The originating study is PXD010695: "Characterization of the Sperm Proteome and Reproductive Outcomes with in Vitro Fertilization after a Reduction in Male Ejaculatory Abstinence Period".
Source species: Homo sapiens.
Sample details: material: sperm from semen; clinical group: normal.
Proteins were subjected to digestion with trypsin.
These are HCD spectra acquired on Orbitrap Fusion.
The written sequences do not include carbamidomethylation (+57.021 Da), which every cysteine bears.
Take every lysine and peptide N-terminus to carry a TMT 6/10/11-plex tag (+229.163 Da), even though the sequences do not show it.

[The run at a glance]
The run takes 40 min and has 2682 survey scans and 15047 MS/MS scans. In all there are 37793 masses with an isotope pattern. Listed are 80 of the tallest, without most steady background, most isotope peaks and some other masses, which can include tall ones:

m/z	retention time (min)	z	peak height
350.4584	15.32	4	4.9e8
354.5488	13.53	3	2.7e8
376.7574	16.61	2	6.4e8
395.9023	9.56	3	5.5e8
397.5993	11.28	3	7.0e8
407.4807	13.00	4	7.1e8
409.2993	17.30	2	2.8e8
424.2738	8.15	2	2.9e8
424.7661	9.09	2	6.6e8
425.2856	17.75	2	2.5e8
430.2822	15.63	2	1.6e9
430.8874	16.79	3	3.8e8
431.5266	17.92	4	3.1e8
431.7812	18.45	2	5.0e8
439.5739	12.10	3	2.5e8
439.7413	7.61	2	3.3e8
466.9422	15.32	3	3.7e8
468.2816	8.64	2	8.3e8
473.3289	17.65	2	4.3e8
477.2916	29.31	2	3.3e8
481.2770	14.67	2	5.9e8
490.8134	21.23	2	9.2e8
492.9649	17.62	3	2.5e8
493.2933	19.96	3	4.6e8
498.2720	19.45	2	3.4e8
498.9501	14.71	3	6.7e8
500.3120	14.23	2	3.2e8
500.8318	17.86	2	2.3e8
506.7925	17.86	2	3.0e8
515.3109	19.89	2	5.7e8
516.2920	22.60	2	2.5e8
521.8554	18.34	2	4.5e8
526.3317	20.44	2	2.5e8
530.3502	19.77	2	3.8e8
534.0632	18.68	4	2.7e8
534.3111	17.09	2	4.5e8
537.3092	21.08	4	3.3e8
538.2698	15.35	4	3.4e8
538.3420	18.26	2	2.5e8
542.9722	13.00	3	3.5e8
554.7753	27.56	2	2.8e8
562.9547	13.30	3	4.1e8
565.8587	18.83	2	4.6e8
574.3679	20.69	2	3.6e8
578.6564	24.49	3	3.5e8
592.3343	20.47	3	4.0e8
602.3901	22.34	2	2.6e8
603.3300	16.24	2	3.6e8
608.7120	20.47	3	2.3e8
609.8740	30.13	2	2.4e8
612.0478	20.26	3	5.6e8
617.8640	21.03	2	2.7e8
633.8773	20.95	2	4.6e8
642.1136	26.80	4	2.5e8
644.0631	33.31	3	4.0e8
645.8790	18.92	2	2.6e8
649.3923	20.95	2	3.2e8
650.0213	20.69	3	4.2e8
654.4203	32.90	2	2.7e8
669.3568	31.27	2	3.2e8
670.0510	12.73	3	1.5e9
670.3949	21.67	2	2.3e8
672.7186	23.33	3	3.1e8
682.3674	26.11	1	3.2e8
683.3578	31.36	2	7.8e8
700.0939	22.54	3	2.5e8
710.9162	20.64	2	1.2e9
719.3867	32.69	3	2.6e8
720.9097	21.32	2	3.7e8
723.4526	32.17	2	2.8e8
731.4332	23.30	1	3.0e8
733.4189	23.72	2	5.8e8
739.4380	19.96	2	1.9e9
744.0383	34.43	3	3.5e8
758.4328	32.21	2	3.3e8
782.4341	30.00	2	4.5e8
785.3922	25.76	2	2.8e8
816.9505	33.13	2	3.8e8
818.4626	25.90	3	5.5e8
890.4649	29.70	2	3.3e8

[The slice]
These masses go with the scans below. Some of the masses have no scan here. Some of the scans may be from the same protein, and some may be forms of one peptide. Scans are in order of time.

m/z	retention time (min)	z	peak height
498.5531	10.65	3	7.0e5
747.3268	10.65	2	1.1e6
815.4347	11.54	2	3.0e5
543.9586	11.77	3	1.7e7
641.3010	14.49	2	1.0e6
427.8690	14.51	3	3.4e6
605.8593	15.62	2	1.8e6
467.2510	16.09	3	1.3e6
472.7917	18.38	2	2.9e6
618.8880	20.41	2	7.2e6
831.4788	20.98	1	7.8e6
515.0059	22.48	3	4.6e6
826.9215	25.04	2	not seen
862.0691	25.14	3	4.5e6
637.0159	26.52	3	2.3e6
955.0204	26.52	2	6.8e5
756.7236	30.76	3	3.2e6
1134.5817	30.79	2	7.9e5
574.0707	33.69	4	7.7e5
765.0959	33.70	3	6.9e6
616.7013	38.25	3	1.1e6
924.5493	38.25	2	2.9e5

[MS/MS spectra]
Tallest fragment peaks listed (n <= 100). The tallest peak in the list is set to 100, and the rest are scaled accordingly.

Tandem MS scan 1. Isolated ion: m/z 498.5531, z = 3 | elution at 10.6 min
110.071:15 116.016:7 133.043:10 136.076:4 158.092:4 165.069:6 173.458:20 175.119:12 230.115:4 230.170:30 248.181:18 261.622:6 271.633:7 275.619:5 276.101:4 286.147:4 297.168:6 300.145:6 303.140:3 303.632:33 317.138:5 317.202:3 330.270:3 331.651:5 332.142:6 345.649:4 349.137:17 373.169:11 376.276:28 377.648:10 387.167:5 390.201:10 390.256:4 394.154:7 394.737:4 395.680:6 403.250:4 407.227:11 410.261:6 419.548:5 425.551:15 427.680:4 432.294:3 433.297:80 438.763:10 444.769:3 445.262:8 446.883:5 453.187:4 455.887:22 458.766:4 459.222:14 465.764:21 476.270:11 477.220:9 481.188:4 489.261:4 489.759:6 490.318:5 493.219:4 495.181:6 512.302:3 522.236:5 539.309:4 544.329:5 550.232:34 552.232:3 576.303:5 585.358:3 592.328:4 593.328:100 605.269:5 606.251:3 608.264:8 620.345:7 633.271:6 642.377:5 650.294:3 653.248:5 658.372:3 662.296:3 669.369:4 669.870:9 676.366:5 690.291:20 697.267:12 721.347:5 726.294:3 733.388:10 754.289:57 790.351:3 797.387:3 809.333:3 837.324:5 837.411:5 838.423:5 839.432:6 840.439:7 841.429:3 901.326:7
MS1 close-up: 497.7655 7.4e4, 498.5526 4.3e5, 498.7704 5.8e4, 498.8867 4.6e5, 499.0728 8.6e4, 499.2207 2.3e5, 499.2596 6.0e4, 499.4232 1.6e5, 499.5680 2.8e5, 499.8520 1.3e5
Potential peptides:
1. CCM[Oxidation]GM[Oxidation]CGK (confident, 99%)
Protein: Antileukoproteinase (SLPI, P03973)
Peaks accounted for: [(133.043, "Imm-C(cam)"), (230.170, "intact tag"), (297.168, "y3++"), (376.276, "y1"), (390.201, "b1"), (433.297, "y2"), (477.220, "p-CH4SO+++"), (522.236, "a2"), (550.232, "b2"), (576.303, "y3-NH3"), (593.328, "y3"), (633.271, "b3-CH4SO"), (676.366, "y4-CH4SO"), (690.291, "b4-CH4SO"), (697.267, "b3"), (726.294, "a4"), (733.388, "y5-CH4SO"), (754.289, "b4"), (797.387, "y5"), (837.324, "b5-CH4SO"), (901.326, "b5")]

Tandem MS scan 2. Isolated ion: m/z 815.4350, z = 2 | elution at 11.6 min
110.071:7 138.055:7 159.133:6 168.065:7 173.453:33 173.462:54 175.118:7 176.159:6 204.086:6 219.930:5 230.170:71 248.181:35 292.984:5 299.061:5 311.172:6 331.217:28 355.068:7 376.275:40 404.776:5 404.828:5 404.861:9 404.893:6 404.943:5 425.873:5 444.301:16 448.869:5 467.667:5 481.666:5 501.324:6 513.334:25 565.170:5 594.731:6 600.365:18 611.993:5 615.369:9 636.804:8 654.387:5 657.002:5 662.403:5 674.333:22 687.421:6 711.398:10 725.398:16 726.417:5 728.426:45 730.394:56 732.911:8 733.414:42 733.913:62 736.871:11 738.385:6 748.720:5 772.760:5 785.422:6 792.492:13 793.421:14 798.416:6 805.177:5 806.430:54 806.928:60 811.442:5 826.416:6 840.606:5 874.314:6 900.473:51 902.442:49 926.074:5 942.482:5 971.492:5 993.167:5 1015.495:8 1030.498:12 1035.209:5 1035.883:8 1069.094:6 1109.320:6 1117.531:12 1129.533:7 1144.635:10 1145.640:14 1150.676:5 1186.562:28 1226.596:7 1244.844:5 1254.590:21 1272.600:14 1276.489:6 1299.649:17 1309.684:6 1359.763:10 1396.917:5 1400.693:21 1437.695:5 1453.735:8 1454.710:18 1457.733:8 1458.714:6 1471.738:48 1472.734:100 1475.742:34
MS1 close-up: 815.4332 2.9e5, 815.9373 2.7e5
Potential peptides:
1. TIGNN[Deamidated]GDQSHK (confident, 99%)
Protein: Dehydrogenase/reductase SDR family member 7 (DHRS7, Q9Y394)
Peaks accounted for: [(110.071, "Imm-H"), (230.170, "intact tag"), (331.217, "b1"), (376.275, "y1"), (444.301, "b2"), (501.324, "b3"), (513.334, "y2"), (600.365, "y3"), (615.369, "b4"), (711.398, "y4-NH3"), (728.426, "y4"), (730.394, "b5"), (806.430, "p-H2O++"), (806.928, "p-H2O++ M+1"), (900.473, "y6"), (902.442, "b7"), (1015.495, "y7"), (1030.498, "b8"), (1117.531, "b9"), (1129.533, "y8"), (1186.562, "y9"), (1226.596, "a10"), (1254.590, "b10"), (1299.649, "y10")]

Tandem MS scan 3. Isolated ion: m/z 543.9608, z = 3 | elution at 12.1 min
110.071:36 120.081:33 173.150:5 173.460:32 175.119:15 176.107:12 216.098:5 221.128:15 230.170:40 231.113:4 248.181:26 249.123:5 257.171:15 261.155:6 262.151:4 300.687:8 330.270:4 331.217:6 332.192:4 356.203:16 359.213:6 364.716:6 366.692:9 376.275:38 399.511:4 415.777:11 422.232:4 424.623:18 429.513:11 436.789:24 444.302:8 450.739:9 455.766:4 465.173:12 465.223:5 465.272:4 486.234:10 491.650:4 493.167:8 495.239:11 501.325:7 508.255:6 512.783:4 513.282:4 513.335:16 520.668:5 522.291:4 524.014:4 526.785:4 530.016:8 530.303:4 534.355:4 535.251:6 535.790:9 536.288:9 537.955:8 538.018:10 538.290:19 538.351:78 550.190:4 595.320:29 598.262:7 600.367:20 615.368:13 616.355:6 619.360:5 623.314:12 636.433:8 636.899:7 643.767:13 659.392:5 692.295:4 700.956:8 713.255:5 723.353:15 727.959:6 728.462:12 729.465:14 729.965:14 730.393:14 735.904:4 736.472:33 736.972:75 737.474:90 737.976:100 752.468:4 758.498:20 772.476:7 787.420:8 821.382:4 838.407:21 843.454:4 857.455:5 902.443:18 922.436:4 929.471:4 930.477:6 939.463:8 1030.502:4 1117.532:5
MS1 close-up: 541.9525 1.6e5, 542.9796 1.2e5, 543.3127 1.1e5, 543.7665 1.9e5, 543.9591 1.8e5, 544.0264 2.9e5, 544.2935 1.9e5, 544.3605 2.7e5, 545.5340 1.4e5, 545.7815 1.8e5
The same neutral mass as scan 2, at another charge. The peaks in common include that scan's b4, b5, b7, b8, b9, y1, y2 and y3.
Potential peptides:
1. TIGNN[Deamidated]GDQSHK (confident, 98%)
Protein: Dehydrogenase/reductase SDR family member 7 (DHRS7, Q9Y394)
Peaks accounted for: [(110.071, "Imm-H"), (230.170, "intact tag"), (257.171, "y2++"), (300.687, "y3++"), (331.217, "b1"), (356.203, "y4-NH3++"), (364.716, "y4++"), (376.275, "y1"), (422.232, "y5++"), (444.302, "b2"), (450.739, "y6++"), (501.325, "b3"), (508.255, "y7++"), (513.335, "y2"), (537.955, "p-H2O+++"), (600.367, "y3"), (615.368, "b4"), (730.393, "b5"), (787.420, "b6"), (843.454, "y5"), (902.443, "b7"), (1030.502, "b8"), (1117.532, "b9")]

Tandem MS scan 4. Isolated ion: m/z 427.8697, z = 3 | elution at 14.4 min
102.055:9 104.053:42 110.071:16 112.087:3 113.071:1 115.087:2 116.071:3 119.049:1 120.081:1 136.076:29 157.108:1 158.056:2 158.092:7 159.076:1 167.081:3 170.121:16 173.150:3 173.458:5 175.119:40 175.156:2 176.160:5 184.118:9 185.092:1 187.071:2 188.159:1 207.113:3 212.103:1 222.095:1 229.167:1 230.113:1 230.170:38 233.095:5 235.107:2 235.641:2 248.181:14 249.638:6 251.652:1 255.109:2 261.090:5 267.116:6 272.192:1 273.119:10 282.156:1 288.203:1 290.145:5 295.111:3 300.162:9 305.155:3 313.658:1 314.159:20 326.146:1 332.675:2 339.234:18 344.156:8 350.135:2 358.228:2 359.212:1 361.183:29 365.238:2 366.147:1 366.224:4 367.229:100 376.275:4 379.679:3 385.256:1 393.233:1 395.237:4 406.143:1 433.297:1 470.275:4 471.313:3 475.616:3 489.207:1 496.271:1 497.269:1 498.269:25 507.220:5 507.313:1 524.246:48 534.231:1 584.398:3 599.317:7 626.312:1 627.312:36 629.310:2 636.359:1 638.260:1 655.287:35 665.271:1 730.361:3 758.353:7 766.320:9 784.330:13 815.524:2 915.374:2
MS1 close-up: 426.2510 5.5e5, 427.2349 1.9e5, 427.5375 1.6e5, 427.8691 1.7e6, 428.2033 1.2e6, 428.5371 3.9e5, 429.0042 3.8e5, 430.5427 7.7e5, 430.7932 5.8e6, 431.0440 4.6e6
Potential peptides:
1. HMEMYADR (confident, 99%)
Protein: Acetyl-CoA carboxylase 1 (ACACA, Q13085)
Peaks accounted for: [(102.055, "Imm-E"), (104.053, "Imm-M"), (110.071, "Imm-H"), (112.087, "Imm-R-NH3"), (136.076, "Imm-Y"), (157.108, "y1-H2O"), (158.092, "y1-NH3"), (159.076, "AD-CO internal"), (175.119, "y1"), (184.118, "b1++"), (187.071, "AD internal"), (207.113, "YA-CO internal"), (230.170, "intact tag"), (233.095, "ME-CO internal"), (235.107, "YA internal"), (249.638, "b2++"), (261.090, "ME internal"), (267.116, "MY-CO internal"), (273.119, "y2-NH3"), (290.145, "y2"), (295.111, "MY internal"), (305.155, "b3-H2O++"), (314.159, "b3++"), (339.234, "a1"), (344.156, "y3-NH3"), (350.135, "YAD internal"), (361.183, "y3"), (366.147, "MYA internal"), (367.229, "b1"), (379.679, "b4++"), (470.275, "a2"), (498.269, "b2"), (507.220, "y4-NH3"), (524.246, "y4"), (599.317, "a3"), (627.312, "b3"), (638.260, "y5-NH3"), (655.287, "y5"), (730.361, "a4"), (758.353, "b4"), (766.320, "y6-H2O"), (784.330, "y6"), (915.374, "y7")]

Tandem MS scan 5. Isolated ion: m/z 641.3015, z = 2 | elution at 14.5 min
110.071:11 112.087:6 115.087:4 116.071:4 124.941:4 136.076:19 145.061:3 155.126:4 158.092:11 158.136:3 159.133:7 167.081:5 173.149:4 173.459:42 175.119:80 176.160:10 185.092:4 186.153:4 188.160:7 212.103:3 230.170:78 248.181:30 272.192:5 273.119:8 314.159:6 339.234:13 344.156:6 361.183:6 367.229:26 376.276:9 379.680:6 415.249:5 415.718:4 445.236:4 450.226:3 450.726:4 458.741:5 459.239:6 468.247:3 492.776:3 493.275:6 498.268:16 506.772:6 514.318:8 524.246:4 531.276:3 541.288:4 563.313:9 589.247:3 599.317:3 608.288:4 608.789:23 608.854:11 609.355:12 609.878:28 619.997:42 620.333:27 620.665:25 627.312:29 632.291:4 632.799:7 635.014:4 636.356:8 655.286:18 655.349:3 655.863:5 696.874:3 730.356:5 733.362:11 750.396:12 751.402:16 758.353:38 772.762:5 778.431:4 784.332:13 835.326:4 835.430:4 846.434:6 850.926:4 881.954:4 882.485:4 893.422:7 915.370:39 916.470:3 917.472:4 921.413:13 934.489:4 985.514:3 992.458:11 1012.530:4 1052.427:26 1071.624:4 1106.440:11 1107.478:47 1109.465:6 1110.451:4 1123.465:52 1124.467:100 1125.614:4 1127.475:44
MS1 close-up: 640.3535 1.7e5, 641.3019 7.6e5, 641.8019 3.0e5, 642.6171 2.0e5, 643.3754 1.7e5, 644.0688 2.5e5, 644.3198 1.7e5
Same neutral mass as scan 4, at another charge and at about the same time. Shared peaks include that scan's b4, b4++, y1, y3, y4, y5, y6 and y7.
Potential peptides:
1. HMEMYADR (confident, 99%)
Protein: Acetyl-CoA carboxylase 1 (ACACA, Q13085)
Peaks accounted for: [(110.071, "Imm-H"), (112.087, "Imm-R-NH3"), (136.076, "Imm-Y"), (158.092, "y1-NH3"), (175.119, "y1"), (230.170, "intact tag"), (273.119, "y2-NH3"), (339.234, "a1"), (344.156, "y3-NH3"), (361.183, "y3"), (367.229, "b1"), (379.680, "b4++"), (498.268, "b2"), (524.246, "y4"), (599.317, "a3"), (627.312, "b3"), (632.291, "p-H2O++"), (655.286, "y5"), (730.356, "a4"), (758.353, "b4"), (784.332, "y6"), (893.422, "a5"), (915.370, "y7"), (921.413, "b5"), (992.458, "b6"), (1107.478, "b7")]

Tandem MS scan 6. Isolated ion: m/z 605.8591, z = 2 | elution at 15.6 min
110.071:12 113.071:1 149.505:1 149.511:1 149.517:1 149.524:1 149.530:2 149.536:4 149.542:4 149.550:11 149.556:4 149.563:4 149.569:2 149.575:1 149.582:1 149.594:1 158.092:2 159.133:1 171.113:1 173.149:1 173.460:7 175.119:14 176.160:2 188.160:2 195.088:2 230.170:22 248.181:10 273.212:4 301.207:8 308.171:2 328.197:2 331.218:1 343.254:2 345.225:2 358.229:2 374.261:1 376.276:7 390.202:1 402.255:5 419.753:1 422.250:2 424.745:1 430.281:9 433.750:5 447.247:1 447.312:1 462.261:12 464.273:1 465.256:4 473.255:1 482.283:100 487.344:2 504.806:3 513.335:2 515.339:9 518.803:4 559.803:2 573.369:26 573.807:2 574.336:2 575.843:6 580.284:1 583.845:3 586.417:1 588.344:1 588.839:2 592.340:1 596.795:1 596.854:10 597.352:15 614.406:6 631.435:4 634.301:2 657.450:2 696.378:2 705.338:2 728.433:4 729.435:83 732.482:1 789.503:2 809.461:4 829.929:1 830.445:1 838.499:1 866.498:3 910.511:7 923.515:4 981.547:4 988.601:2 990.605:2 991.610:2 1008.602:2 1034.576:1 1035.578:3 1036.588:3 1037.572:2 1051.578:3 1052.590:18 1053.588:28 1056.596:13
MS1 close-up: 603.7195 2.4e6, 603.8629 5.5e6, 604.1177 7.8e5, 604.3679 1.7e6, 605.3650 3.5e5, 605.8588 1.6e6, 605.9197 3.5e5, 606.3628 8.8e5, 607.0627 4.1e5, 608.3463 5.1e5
Potential peptides:
1. ATLVDHGIR (confident, 99%)
Protein: Acetyl-CoA carboxylase 1 (ACACA, Q13085)
Peaks accounted for: [(110.071, "Imm-H"), (158.092, "y1-NH3"), (171.113, "GI internal"), (175.119, "y1"), (195.088, "HG internal"), (230.170, "intact tag"), (273.212, "a1"), (301.207, "b1"), (308.171, "HGI internal"), (328.197, "y3-NH3"), (345.225, "y3"), (374.261, "a2"), (402.255, "b2"), (424.745, "b6-H2O++"), (433.750, "b6++"), (447.247, "y8-NH3++"), (462.261, "b7++"), (464.273, "y4-H2O"), (465.256, "y4-NH3"), (482.283, "y4"), (487.344, "a3"), (515.339, "b3"), (518.803, "b8++"), (580.284, "y5-NH3"), (596.854, "p-H2O++"), (597.352, "p-H2O++ M+1"), (614.406, "b4"), (696.378, "y6"), (729.435, "b5"), (809.461, "y7"), (838.499, "a6"), (866.498, "b6"), (910.511, "y8"), (923.515, "b7")]

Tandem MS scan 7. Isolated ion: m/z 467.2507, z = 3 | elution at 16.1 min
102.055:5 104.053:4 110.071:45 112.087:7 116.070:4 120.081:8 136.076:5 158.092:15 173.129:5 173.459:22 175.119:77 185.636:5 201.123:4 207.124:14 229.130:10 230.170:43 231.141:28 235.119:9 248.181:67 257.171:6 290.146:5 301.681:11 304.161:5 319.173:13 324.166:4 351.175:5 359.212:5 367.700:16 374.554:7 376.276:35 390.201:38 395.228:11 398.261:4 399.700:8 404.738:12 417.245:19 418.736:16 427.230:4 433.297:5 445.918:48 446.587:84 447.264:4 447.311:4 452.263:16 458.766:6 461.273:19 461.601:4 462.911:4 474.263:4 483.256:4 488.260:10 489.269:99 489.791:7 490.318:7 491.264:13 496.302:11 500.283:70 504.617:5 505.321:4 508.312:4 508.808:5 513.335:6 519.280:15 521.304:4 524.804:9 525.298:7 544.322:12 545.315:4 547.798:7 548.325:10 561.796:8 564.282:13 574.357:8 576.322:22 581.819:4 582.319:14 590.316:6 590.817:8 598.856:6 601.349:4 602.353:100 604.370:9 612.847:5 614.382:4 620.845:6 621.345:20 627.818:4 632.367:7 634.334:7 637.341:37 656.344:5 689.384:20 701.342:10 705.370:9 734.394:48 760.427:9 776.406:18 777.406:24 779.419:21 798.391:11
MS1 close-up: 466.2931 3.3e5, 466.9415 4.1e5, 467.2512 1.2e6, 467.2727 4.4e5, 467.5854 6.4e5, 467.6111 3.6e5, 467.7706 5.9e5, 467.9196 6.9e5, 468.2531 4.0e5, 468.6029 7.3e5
Potential peptides:
1. CVLPHM[Oxidation]IER (confident, 99%)
Protein: Dehydrogenase/reductase SDR family member 7 (DHRS7, Q9Y394)
Peaks accounted for: [(102.055, "Imm-E"), (104.053, "Imm-M"), (110.071, "Imm-H"), (112.087, "Imm-R-NH3"), (158.092, "y1-NH3"), (175.119, "y1"), (230.170, "intact tag"), (304.161, "y2"), (319.173, "y5-CH4SO++"), (351.175, "y5++"), (367.700, "y6-CH4SO++"), (390.201, "b1"), (399.700, "y6++"), (417.245, "y3"), (418.736, "b5++"), (445.918, "p-CH4SO+++"), (461.273, "a2"), (489.269, "b2"), (500.283, "y4-CH4SO"), (564.282, "y4"), (574.357, "a3"), (602.353, "b3"), (637.341, "y5-CH4SO"), (701.342, "y5"), (734.394, "y6-CH4SO"), (798.391, "y6")]

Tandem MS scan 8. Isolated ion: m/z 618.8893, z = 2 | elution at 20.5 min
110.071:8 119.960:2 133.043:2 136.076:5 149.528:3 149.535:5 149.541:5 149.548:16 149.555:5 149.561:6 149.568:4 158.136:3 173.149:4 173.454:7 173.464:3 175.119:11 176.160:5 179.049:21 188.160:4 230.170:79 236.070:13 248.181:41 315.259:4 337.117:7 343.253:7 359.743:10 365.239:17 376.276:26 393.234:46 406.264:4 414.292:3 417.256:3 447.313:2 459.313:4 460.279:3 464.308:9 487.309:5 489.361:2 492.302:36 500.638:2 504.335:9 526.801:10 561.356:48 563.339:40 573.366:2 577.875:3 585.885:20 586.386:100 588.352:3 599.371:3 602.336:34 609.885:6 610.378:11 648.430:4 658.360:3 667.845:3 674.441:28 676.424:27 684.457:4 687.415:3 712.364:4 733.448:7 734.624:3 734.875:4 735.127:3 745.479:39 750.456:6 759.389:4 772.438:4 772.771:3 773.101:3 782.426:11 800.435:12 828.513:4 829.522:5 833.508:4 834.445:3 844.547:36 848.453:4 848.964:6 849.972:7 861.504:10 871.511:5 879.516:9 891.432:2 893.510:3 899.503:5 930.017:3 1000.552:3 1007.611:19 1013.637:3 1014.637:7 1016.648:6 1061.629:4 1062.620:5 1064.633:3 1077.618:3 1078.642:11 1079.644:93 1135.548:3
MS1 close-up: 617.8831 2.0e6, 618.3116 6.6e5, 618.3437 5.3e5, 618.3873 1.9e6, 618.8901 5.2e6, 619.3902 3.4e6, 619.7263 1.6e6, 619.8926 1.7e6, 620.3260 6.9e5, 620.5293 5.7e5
Potential peptides:
1. YVAIGQK (confident, 99%)
Protein: ATP synthase F(1) complex subunit alpha, mitochondrial (ATP5F1A, P25705)
Peaks accounted for: [(136.076, "Imm-Y"), (230.170, "intact tag"), (365.239, "a1"), (376.276, "y1"), (393.234, "b1"), (464.308, "a2"), (487.309, "y2-NH3"), (492.302, "b2"), (504.335, "y2"), (561.356, "y3"), (563.339, "b3"), (609.885, "p-H2O++"), (610.378, "p-NH3++"), (648.430, "a4"), (674.441, "y4"), (676.424, "b4"), (733.448, "b5"), (745.479, "y5"), (833.508, "a6"), (844.547, "y6"), (861.504, "b6")]

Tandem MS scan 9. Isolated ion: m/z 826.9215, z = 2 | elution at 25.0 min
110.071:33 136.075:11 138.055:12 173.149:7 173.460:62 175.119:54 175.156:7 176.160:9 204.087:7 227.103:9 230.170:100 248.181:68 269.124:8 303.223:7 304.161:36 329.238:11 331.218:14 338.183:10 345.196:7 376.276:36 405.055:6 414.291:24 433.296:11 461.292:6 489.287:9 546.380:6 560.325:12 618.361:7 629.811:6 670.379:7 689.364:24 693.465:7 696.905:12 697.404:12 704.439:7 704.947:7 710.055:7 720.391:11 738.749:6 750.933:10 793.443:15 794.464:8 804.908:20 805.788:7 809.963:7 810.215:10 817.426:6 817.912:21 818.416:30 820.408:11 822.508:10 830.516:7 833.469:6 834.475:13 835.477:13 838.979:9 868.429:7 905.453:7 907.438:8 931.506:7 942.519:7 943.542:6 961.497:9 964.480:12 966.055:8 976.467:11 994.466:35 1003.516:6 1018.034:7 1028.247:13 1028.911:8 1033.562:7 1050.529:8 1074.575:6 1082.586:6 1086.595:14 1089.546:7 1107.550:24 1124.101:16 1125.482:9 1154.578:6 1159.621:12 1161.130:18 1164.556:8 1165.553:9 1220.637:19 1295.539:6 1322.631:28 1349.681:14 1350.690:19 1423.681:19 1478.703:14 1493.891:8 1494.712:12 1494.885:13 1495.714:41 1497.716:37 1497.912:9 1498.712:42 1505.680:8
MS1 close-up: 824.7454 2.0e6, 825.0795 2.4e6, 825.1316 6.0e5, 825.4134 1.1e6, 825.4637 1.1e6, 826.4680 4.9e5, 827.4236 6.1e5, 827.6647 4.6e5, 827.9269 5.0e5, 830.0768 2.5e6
Potential peptides:
1. TGTAEMSSILEER (confident, 99%)
Protein: ATP synthase F(1) complex subunit alpha, mitochondrial (ATP5F1A, P25705)
Peaks accounted for: [(175.119, "y1"), (230.170, "intact tag"), (303.223, "a1"), (304.161, "y2"), (331.218, "b1"), (461.292, "a3"), (489.287, "b3"), (560.325, "b4"), (689.364, "b5"), (817.912, "p-H2O++"), (818.416, "p-NH3++"), (820.408, "b6"), (907.438, "b7"), (964.480, "y8"), (976.467, "b8-H2O"), (994.466, "b8"), (1089.546, "b9-H2O"), (1107.550, "b9"), (1164.556, "y10"), (1165.553, "y10 M+1"), (1220.637, "b10"), (1322.631, "y12"), (1349.681, "b11"), (1350.690, "b11 M+1")]

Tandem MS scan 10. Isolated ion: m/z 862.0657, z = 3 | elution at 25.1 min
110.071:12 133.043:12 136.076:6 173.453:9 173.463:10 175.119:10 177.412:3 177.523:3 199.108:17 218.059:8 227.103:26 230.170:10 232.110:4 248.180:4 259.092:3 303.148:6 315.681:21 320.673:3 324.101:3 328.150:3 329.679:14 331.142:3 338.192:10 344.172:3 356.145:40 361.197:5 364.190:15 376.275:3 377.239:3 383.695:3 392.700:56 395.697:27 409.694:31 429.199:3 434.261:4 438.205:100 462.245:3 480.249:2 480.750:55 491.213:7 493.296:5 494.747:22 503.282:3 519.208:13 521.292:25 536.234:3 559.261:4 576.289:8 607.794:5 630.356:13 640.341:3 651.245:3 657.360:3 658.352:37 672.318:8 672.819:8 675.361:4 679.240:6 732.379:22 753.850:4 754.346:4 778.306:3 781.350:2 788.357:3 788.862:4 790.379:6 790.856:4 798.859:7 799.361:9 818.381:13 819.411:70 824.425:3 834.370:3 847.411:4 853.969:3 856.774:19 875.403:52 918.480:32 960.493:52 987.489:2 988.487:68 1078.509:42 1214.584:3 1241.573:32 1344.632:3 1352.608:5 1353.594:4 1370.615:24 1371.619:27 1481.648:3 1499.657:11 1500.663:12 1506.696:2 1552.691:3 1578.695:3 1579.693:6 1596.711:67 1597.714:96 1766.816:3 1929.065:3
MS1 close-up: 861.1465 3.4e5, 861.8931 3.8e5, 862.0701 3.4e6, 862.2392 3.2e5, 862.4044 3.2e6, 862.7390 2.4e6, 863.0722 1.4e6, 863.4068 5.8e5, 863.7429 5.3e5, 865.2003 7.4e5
Potential peptides:
1. FGSHCGIPEEYCVSGVNTWR (confident, 99%)
Protein: Myoferlin (MYOF, Q9NZM1)
Peaks accounted for: [(110.071, "Imm-H"), (133.043, "Imm-C(cam)"), (136.076, "Imm-Y"), (175.119, "y1"), (199.108, "PE-CO internal"), (218.059, "CG internal"), (227.103, "PE internal"), (230.170, "intact tag"), (259.092, "EE internal"), (320.673, "b4-H2O++"), (324.101, "YC internal"), (329.679, "b4++"), (331.142, "CGI internal"), (344.172, "y2-NH3"), (356.145, "PEE internal"), (361.197, "y2"), (377.239, "b1"), (409.694, "b5++"), (429.199, "b6-H2O++"), (434.261, "b2"), (438.205, "b6++"), (462.245, "y3"), (493.296, "a3"), (494.747, "b7++"), (503.282, "b3-H2O"), (519.208, "PEEY internal"), (521.292, "b3"), (559.261, "y4-NH3"), (576.289, "y4"), (607.794, "b9++"), (630.356, "a4"), (640.341, "b4-H2O"), (658.352, "b4"), (672.318, "b10++"), (672.819, "b10++ M+1"), (675.361, "y5"), (679.240, "PEEYC internal"), (732.379, "y6"), (753.850, "b11++"), (754.346, "b11++ M+1"), (778.306, "PEEYCV internal"), (798.859, "y13++"), (799.361, "y13++ M+1"), (818.381, "b5"), (819.411, "y7"), (847.411, "a6"), (875.403, "b6"), (918.480, "y8"), (960.493, "a7"), (988.487, "b7"), (1078.509, "y9"), (1214.584, "b9"), (1241.573, "y10"), (1352.608, "y11-H2O"), (1353.594, "y11-NH3"), (1370.615, "y11"), (1371.619, "y11 M+1"), (1481.648, "y12-H2O"), (1499.657, "y12"), (1500.663, "y12 M+1"), (1506.696, "b11"), (1578.695, "y13-H2O"), (1579.693, "y13-NH3"), (1596.711, "y13"), (1597.714, "y13 M+1"), (1766.816, "y15")]

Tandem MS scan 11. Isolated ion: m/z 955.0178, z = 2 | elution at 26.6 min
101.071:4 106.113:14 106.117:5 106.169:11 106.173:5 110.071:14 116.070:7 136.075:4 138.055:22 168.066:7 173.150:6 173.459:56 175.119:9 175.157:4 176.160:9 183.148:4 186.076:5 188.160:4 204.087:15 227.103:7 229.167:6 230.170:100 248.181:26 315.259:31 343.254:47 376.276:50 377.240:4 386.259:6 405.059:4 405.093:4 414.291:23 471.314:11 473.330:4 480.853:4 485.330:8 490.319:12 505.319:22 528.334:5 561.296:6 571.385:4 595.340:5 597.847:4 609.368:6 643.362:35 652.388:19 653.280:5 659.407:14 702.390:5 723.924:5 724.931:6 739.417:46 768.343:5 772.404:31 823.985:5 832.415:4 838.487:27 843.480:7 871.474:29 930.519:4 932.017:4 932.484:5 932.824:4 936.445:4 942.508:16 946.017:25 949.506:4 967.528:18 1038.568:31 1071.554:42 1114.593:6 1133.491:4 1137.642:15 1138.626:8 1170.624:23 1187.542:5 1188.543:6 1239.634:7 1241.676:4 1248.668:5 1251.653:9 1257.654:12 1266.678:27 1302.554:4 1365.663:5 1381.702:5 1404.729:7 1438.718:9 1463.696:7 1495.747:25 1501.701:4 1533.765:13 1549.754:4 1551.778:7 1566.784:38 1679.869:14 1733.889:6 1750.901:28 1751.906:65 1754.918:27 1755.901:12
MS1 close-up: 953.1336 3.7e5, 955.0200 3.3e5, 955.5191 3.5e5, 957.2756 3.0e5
Potential peptides:
1. IAGGDEVAEVSFEK (confident, 99%)
Protein: Kinesin-like protein KIF13B (KIF13B, Q9NQT8)
Peaks accounted for: [(230.170, "intact tag"), (315.259, "a1"), (343.254, "b1"), (376.276, "y1"), (414.291, "b2"), (471.314, "b3"), (505.319, "y2"), (528.334, "b4"), (643.362, "b5"), (652.388, "y3"), (739.417, "y4"), (772.404, "b6"), (838.487, "y5"), (843.480, "a7"), (871.474, "b7"), (942.508, "b8"), (946.017, "p-H2O++"), (967.528, "y6"), (1038.568, "y7"), (1071.554, "b9"), (1137.642, "y8"), (1170.624, "b10"), (1239.634, "b11-H2O"), (1248.668, "y9-H2O"), (1257.654, "b11"), (1266.678, "y9"), (1381.702, "y10"), (1404.729, "b12"), (1438.718, "y11"), (1495.747, "y12"), (1533.765, "b13"), (1549.754, "y13-NH3"), (1566.784, "y13")]

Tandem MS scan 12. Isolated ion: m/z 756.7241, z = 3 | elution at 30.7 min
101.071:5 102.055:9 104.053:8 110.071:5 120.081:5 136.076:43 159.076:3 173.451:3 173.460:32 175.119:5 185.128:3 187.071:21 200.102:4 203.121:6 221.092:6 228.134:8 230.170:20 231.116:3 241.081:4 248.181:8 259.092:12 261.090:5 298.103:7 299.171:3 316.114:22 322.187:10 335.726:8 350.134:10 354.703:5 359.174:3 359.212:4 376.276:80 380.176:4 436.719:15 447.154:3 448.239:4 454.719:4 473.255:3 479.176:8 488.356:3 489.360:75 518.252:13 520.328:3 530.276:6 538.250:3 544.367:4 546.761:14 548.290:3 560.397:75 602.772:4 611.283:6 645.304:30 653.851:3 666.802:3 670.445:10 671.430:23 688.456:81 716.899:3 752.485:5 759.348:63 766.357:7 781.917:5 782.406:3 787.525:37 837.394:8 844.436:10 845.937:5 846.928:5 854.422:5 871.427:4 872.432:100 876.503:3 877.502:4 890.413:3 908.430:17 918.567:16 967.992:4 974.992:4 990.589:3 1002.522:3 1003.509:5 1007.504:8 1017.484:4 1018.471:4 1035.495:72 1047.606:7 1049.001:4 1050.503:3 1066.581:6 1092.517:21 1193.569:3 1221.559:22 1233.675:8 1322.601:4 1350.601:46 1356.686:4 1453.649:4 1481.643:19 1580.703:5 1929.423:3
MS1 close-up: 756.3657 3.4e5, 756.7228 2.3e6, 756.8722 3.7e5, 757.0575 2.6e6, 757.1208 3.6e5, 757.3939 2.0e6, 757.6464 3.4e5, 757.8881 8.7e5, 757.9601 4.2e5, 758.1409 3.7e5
Potential peptides:
1. EGGGN[Deamidated]NLYGEEMVQALK (confident, 98%)
Protein: Glutathione synthetase (GSS, P48637)
Peaks accounted for: [(101.071, "Imm-Q"), (102.055, "Imm-E"), (104.053, "Imm-M"), (136.076, "Imm-Y"), (159.076, "GE-CO internal"), (185.128, "AL internal"), (187.071, "GE internal"), (200.102, "QA internal"), (203.121, "MV-CO internal"), (221.092, "YG internal"), (228.134, "NL internal"), (230.170, "intact tag"), (231.116, "MV internal"), (241.081, "EE-H2O internal"), (259.092, "EE internal"), (261.090, "EM internal"), (298.103, "GEE-H2O internal"), (299.171, "VQA internal"), (316.114, "GEE internal"), (350.134, "YGE internal"), (359.174, "MVQ internal"), (359.212, "b1"), (376.276, "y1"), (447.154, "GEEM internal"), (473.255, "b3"), (479.176, "YGEE internal"), (489.360, "y2"), (530.276, "b4"), (560.397, "y3"), (645.304, "b5"), (670.445, "y4-H2O"), (671.430, "y4-NH3"), (688.456, "y4"), (759.348, "b6"), (787.525, "y5"), (844.436, "a7"), (854.422, "b7-H2O"), (872.432, "b7"), (918.567, "y6"), (1007.504, "a8"), (1017.484, "b8-H2O"), (1018.471, "b8-NH3"), (1035.495, "b8"), (1047.606, "y7"), (1092.517, "b9"), (1193.569, "a10"), (1221.559, "b10"), (1233.675, "y9"), (1322.601, "a11"), (1350.601, "b11"), (1453.649, "a12"), (1481.643, "b12"), (1580.703, "b13")]

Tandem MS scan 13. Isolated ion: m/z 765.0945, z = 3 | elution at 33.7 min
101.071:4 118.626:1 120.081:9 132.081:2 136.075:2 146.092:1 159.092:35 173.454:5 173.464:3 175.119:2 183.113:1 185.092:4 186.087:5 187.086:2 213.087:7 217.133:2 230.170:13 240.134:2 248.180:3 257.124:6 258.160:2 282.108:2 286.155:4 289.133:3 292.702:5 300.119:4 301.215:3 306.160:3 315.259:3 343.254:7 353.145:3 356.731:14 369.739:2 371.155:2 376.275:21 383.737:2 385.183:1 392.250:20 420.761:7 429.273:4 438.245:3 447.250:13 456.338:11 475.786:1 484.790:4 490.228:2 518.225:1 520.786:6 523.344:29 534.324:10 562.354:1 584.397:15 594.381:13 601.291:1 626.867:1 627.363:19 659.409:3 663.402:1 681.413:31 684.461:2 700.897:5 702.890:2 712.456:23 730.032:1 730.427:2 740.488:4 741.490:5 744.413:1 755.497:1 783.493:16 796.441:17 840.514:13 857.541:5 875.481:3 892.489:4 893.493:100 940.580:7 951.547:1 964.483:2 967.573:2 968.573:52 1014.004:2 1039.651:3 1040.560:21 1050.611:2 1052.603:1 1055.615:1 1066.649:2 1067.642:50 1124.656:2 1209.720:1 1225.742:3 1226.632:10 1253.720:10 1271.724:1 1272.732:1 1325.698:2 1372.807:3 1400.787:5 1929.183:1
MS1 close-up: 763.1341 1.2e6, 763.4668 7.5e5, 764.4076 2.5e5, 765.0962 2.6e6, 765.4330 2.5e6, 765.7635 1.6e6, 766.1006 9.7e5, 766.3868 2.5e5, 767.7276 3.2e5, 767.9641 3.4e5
Potential peptides:
1. IIQQAGQVWFPDSAFK (confident, 99%)
Protein: Acetyl-CoA carboxylase 1 (ACACA, Q13085)
Peaks accounted for: [(101.071, "Imm-Q"), (120.081, "Imm-F"), (159.092, "Imm-W"), (185.092, "PD-CO internal"), (186.087, "GQ internal"), (213.087, "PD internal"), (230.170, "intact tag"), (257.124, "QQ internal"), (258.160, "VW-CO internal"), (282.108, "PDS-H2O internal"), (286.155, "VW internal"), (300.119, "PDS internal"), (315.259, "a1"), (343.254, "b1"), (371.155, "PDSA internal"), (376.275, "y1"), (385.183, "QQAG internal"), (438.245, "y6-H2O++"), (447.250, "y6++"), (456.338, "b2"), (518.225, "PDSAF internal"), (520.786, "y7++"), (523.344, "y2"), (584.397, "b3"), (594.381, "y3"), (663.402, "y4-H2O"), (681.413, "y4"), (684.461, "a4"), (712.456, "b4"), (755.497, "a5"), (783.493, "b5"), (796.441, "y5"), (840.514, "b6"), (875.481, "y6-H2O"), (893.493, "y6"), (940.580, "a7"), (951.547, "b7-NH3"), (968.573, "b7"), (1039.651, "a8"), (1040.560, "y7"), (1050.611, "b8-NH3"), (1067.642, "b8"), (1226.632, "y8"), (1253.720, "b9"), (1325.698, "y9"), (1400.787, "b10")]

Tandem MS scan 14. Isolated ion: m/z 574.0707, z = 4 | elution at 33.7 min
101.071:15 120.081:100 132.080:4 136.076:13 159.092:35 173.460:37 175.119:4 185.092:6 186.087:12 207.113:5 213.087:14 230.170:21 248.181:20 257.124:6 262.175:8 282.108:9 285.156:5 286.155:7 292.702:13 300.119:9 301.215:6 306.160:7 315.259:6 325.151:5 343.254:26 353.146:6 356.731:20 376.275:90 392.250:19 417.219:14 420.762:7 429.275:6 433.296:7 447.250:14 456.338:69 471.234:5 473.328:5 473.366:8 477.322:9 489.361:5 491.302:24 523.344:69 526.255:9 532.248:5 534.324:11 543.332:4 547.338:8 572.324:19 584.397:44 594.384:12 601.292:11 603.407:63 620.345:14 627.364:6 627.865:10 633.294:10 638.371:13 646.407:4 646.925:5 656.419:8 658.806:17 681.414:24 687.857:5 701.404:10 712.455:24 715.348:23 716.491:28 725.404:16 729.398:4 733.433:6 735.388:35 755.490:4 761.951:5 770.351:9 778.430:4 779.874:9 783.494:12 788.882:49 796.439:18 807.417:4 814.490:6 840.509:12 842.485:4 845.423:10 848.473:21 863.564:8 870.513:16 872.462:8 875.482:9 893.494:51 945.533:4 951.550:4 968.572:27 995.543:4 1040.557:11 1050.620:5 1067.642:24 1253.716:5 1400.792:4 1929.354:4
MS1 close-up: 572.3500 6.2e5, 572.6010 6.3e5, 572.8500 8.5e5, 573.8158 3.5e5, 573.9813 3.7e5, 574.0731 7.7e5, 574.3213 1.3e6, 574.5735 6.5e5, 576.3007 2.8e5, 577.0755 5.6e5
The same neutral mass as scan 13, at another charge and at about the same time. Recurring here: scan 13's y1, y2, y3, y4, y5, y6, y6++ and y7.
Potential peptides:
1. IIQQAGQVWFPDSAFK (fairly confident, 90%)
Protein: Acetyl-CoA carboxylase 1 (ACACA, Q13085)
Peaks accounted for: [(101.071, "Imm-Q"), (120.081, "Imm-F"), (159.092, "Imm-W"), (185.092, "PD-CO internal"), (186.087, "GQ internal"), (213.087, "PD internal"), (230.170, "intact tag"), (257.124, "QQ internal"), (262.175, "y2++"), (282.108, "PDS-H2O internal"), (285.156, "GQV internal"), (286.155, "VW internal"), (300.119, "PDS internal"), (315.259, "a1"), (343.254, "b1"), (376.275, "y1"), (447.250, "y6++"), (456.338, "b2"), (471.234, "GQVW internal"), (523.344, "y2"), (584.397, "b3"), (594.384, "y3"), (681.414, "y4"), (712.455, "b4"), (778.430, "y5-H2O"), (783.494, "b5"), (796.439, "y5"), (840.509, "b6"), (875.482, "y6-H2O"), (893.494, "y6"), (951.550, "b7-NH3"), (968.572, "b7"), (1040.557, "y7"), (1050.620, "b8-NH3"), (1067.642, "b8"), (1253.716, "b9"), (1400.792, "b10")]

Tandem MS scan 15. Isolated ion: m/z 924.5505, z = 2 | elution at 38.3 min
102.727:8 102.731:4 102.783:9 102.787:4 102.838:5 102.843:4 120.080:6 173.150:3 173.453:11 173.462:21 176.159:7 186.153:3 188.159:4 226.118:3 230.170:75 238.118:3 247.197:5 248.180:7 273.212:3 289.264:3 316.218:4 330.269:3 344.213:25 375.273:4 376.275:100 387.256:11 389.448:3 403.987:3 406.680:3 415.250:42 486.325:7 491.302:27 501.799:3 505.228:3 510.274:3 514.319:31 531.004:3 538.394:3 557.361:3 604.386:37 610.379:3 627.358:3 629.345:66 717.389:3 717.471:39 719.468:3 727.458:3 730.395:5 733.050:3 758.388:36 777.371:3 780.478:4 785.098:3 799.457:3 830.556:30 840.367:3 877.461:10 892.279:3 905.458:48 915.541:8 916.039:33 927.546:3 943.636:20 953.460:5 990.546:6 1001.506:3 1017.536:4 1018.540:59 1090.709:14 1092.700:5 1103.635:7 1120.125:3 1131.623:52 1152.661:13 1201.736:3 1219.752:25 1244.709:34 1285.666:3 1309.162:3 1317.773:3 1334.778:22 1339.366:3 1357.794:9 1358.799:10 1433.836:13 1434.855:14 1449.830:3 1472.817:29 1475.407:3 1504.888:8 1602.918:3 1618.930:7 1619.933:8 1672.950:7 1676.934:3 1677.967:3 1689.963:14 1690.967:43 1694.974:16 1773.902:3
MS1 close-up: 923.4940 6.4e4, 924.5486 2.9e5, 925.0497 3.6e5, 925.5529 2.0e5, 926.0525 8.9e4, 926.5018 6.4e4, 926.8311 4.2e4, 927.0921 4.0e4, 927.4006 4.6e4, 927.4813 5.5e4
Potential peptides:
1. NAVDEFLLLLDK (confident, 99%)
Protein: Mucosa-associated lymphoid tissue lymphoma translocation protein 1 (MALT1, Q9UDY8)
Peaks accounted for: [(120.080, "Imm-F"), (230.170, "intact tag"), (316.218, "a1"), (344.213, "b1"), (376.275, "y1"), (387.256, "a2"), (415.250, "b2"), (486.325, "a3"), (491.302, "y2"), (505.228, "DEFL internal"), (514.319, "b3"), (604.386, "y3"), (610.379, "y8++"), (629.345, "b4"), (717.471, "y4"), (730.395, "a5"), (758.388, "b5"), (830.556, "y5"), (877.461, "a6"), (905.458, "b6"), (915.541, "p-H2O++"), (916.039, "p-NH3++"), (943.636, "y6"), (990.546, "a7"), (1001.506, "b7-NH3"), (1018.540, "b7"), (1090.709, "y7"), (1103.635, "a8"), (1131.623, "b8"), (1201.736, "y8-H2O"), (1219.752, "y8"), (1244.709, "b9"), (1334.778, "y9"), (1357.794, "b10"), (1358.799, "b10 M+1"), (1433.836, "y10"), (1472.817, "b11"), (1504.888, "y11")]

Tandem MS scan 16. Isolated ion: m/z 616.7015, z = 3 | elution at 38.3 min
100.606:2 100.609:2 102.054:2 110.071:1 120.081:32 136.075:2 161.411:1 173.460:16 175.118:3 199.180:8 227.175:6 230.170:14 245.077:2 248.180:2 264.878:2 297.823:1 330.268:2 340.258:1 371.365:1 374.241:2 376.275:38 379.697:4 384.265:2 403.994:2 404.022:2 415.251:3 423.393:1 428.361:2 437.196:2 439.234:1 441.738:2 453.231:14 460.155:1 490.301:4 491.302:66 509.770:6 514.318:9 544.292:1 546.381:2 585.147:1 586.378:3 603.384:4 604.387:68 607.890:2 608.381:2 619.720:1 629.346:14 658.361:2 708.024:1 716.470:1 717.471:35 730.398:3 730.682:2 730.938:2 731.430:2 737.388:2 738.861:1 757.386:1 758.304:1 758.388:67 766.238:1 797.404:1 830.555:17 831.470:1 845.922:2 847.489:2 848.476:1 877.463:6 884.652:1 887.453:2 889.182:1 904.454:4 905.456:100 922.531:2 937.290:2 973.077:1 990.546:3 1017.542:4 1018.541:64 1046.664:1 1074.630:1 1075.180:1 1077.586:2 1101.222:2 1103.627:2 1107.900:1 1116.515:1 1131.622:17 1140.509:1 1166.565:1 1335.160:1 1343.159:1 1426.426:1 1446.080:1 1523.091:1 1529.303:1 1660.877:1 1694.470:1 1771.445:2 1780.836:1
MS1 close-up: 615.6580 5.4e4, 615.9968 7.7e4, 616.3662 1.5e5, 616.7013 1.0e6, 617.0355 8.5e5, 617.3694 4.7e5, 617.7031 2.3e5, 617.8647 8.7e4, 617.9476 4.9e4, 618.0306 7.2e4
The same neutral mass as scan 15, in a different charge state and at about the same time. The peaks in common include scan 15's b6, b7, b8, y1, y2, y3, y4 and y5.
Potential peptides:
1. NAVDEFLLLLDK (confident, 99%)
Protein: Mucosa-associated lymphoid tissue lymphoma translocation protein 1 (MALT1, Q9UDY8)
Peaks accounted for: [(102.054, "Imm-E"), (120.081, "Imm-F"), (199.180, "LL-CO internal"), (227.175, "LL internal"), (230.170, "intact tag"), (245.077, "DE internal"), (340.258, "LLL internal"), (374.241, "FLL internal"), (376.275, "y1"), (415.251, "b2"), (491.302, "y2"), (514.318, "b3"), (586.378, "y3-H2O"), (604.387, "y3"), (629.346, "b4"), (717.471, "y4"), (730.398, "a5"), (758.388, "b5"), (830.555, "y5"), (877.463, "a6"), (887.453, "b6-H2O"), (905.456, "b6"), (990.546, "a7"), (1018.541, "b7"), (1103.627, "a8"), (1131.622, "b8")]

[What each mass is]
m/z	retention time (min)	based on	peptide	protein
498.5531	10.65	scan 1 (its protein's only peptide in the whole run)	CCM[Oxidation]GM[Oxidation]CGK	SLPI (rests on one peptide)
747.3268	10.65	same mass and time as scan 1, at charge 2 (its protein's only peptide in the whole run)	CCM[Oxidation]GM[Oxidation]CGK	SLPI (rests on one peptide)
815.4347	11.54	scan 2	TIGNN[Deamidated]GDQSHK	DHRS7
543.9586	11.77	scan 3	TIGNN[Deamidated]GDQSHK	DHRS7
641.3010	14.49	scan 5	HMEMYADR	ACACA
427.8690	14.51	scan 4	HMEMYADR	ACACA
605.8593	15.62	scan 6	ATLVDHGIR	ACACA
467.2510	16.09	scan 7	CVLPHM[Oxidation]IER	DHRS7
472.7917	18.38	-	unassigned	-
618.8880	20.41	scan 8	YVAIGQK	ATP5F1A
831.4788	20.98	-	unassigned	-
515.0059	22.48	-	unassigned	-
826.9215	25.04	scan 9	TGTAEMSSILEER	ATP5F1A
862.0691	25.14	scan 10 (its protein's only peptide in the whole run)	FGSHCGIPEEYCVSGVNTWR	MYOF (rests on one peptide)
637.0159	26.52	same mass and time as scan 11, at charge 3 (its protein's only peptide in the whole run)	IAGGDEVAEVSFEK	KIF13B (rests on one peptide)
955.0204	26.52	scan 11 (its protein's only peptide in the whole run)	IAGGDEVAEVSFEK	KIF13B (rests on one peptide)
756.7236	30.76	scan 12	EGGGN[Deamidated]NLYGEEMVQALK	GSS
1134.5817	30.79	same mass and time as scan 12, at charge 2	EGGGN[Deamidated]NLYGEEMVQALK	GSS
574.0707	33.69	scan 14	IIQQAGQVWFPDSAFK	ACACA
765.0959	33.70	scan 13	IIQQAGQVWFPDSAFK	ACACA
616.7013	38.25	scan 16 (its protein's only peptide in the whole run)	NAVDEFLLLLDK	MALT1 (rests on one peptide)
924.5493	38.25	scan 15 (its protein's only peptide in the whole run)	NAVDEFLLLLDK	MALT1 (rests on one peptide)

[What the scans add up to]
- Scans 2, 3 and 7: 2 peptides of Dehydrogenase/reductase SDR family member 7 (DHRS7, Q9Y394). These scans cover residues 172-180 and 253-263 of its 339 residues.
- Scans 4, 5, 6, 13 and 14: 3 peptides of Acetyl-CoA carboxylase 1 (ACACA, Q13085). These scans cover residues 1317-1325, 2010-2025 and 2104-2111 of its 2346 residues.
- Scans 8 and 9: 2 peptides of ATP synthase F(1) complex subunit alpha, mitochondrial (ATP5F1A, P25705). These scans cover residues 46-58 and 246-252 of its 553 residues.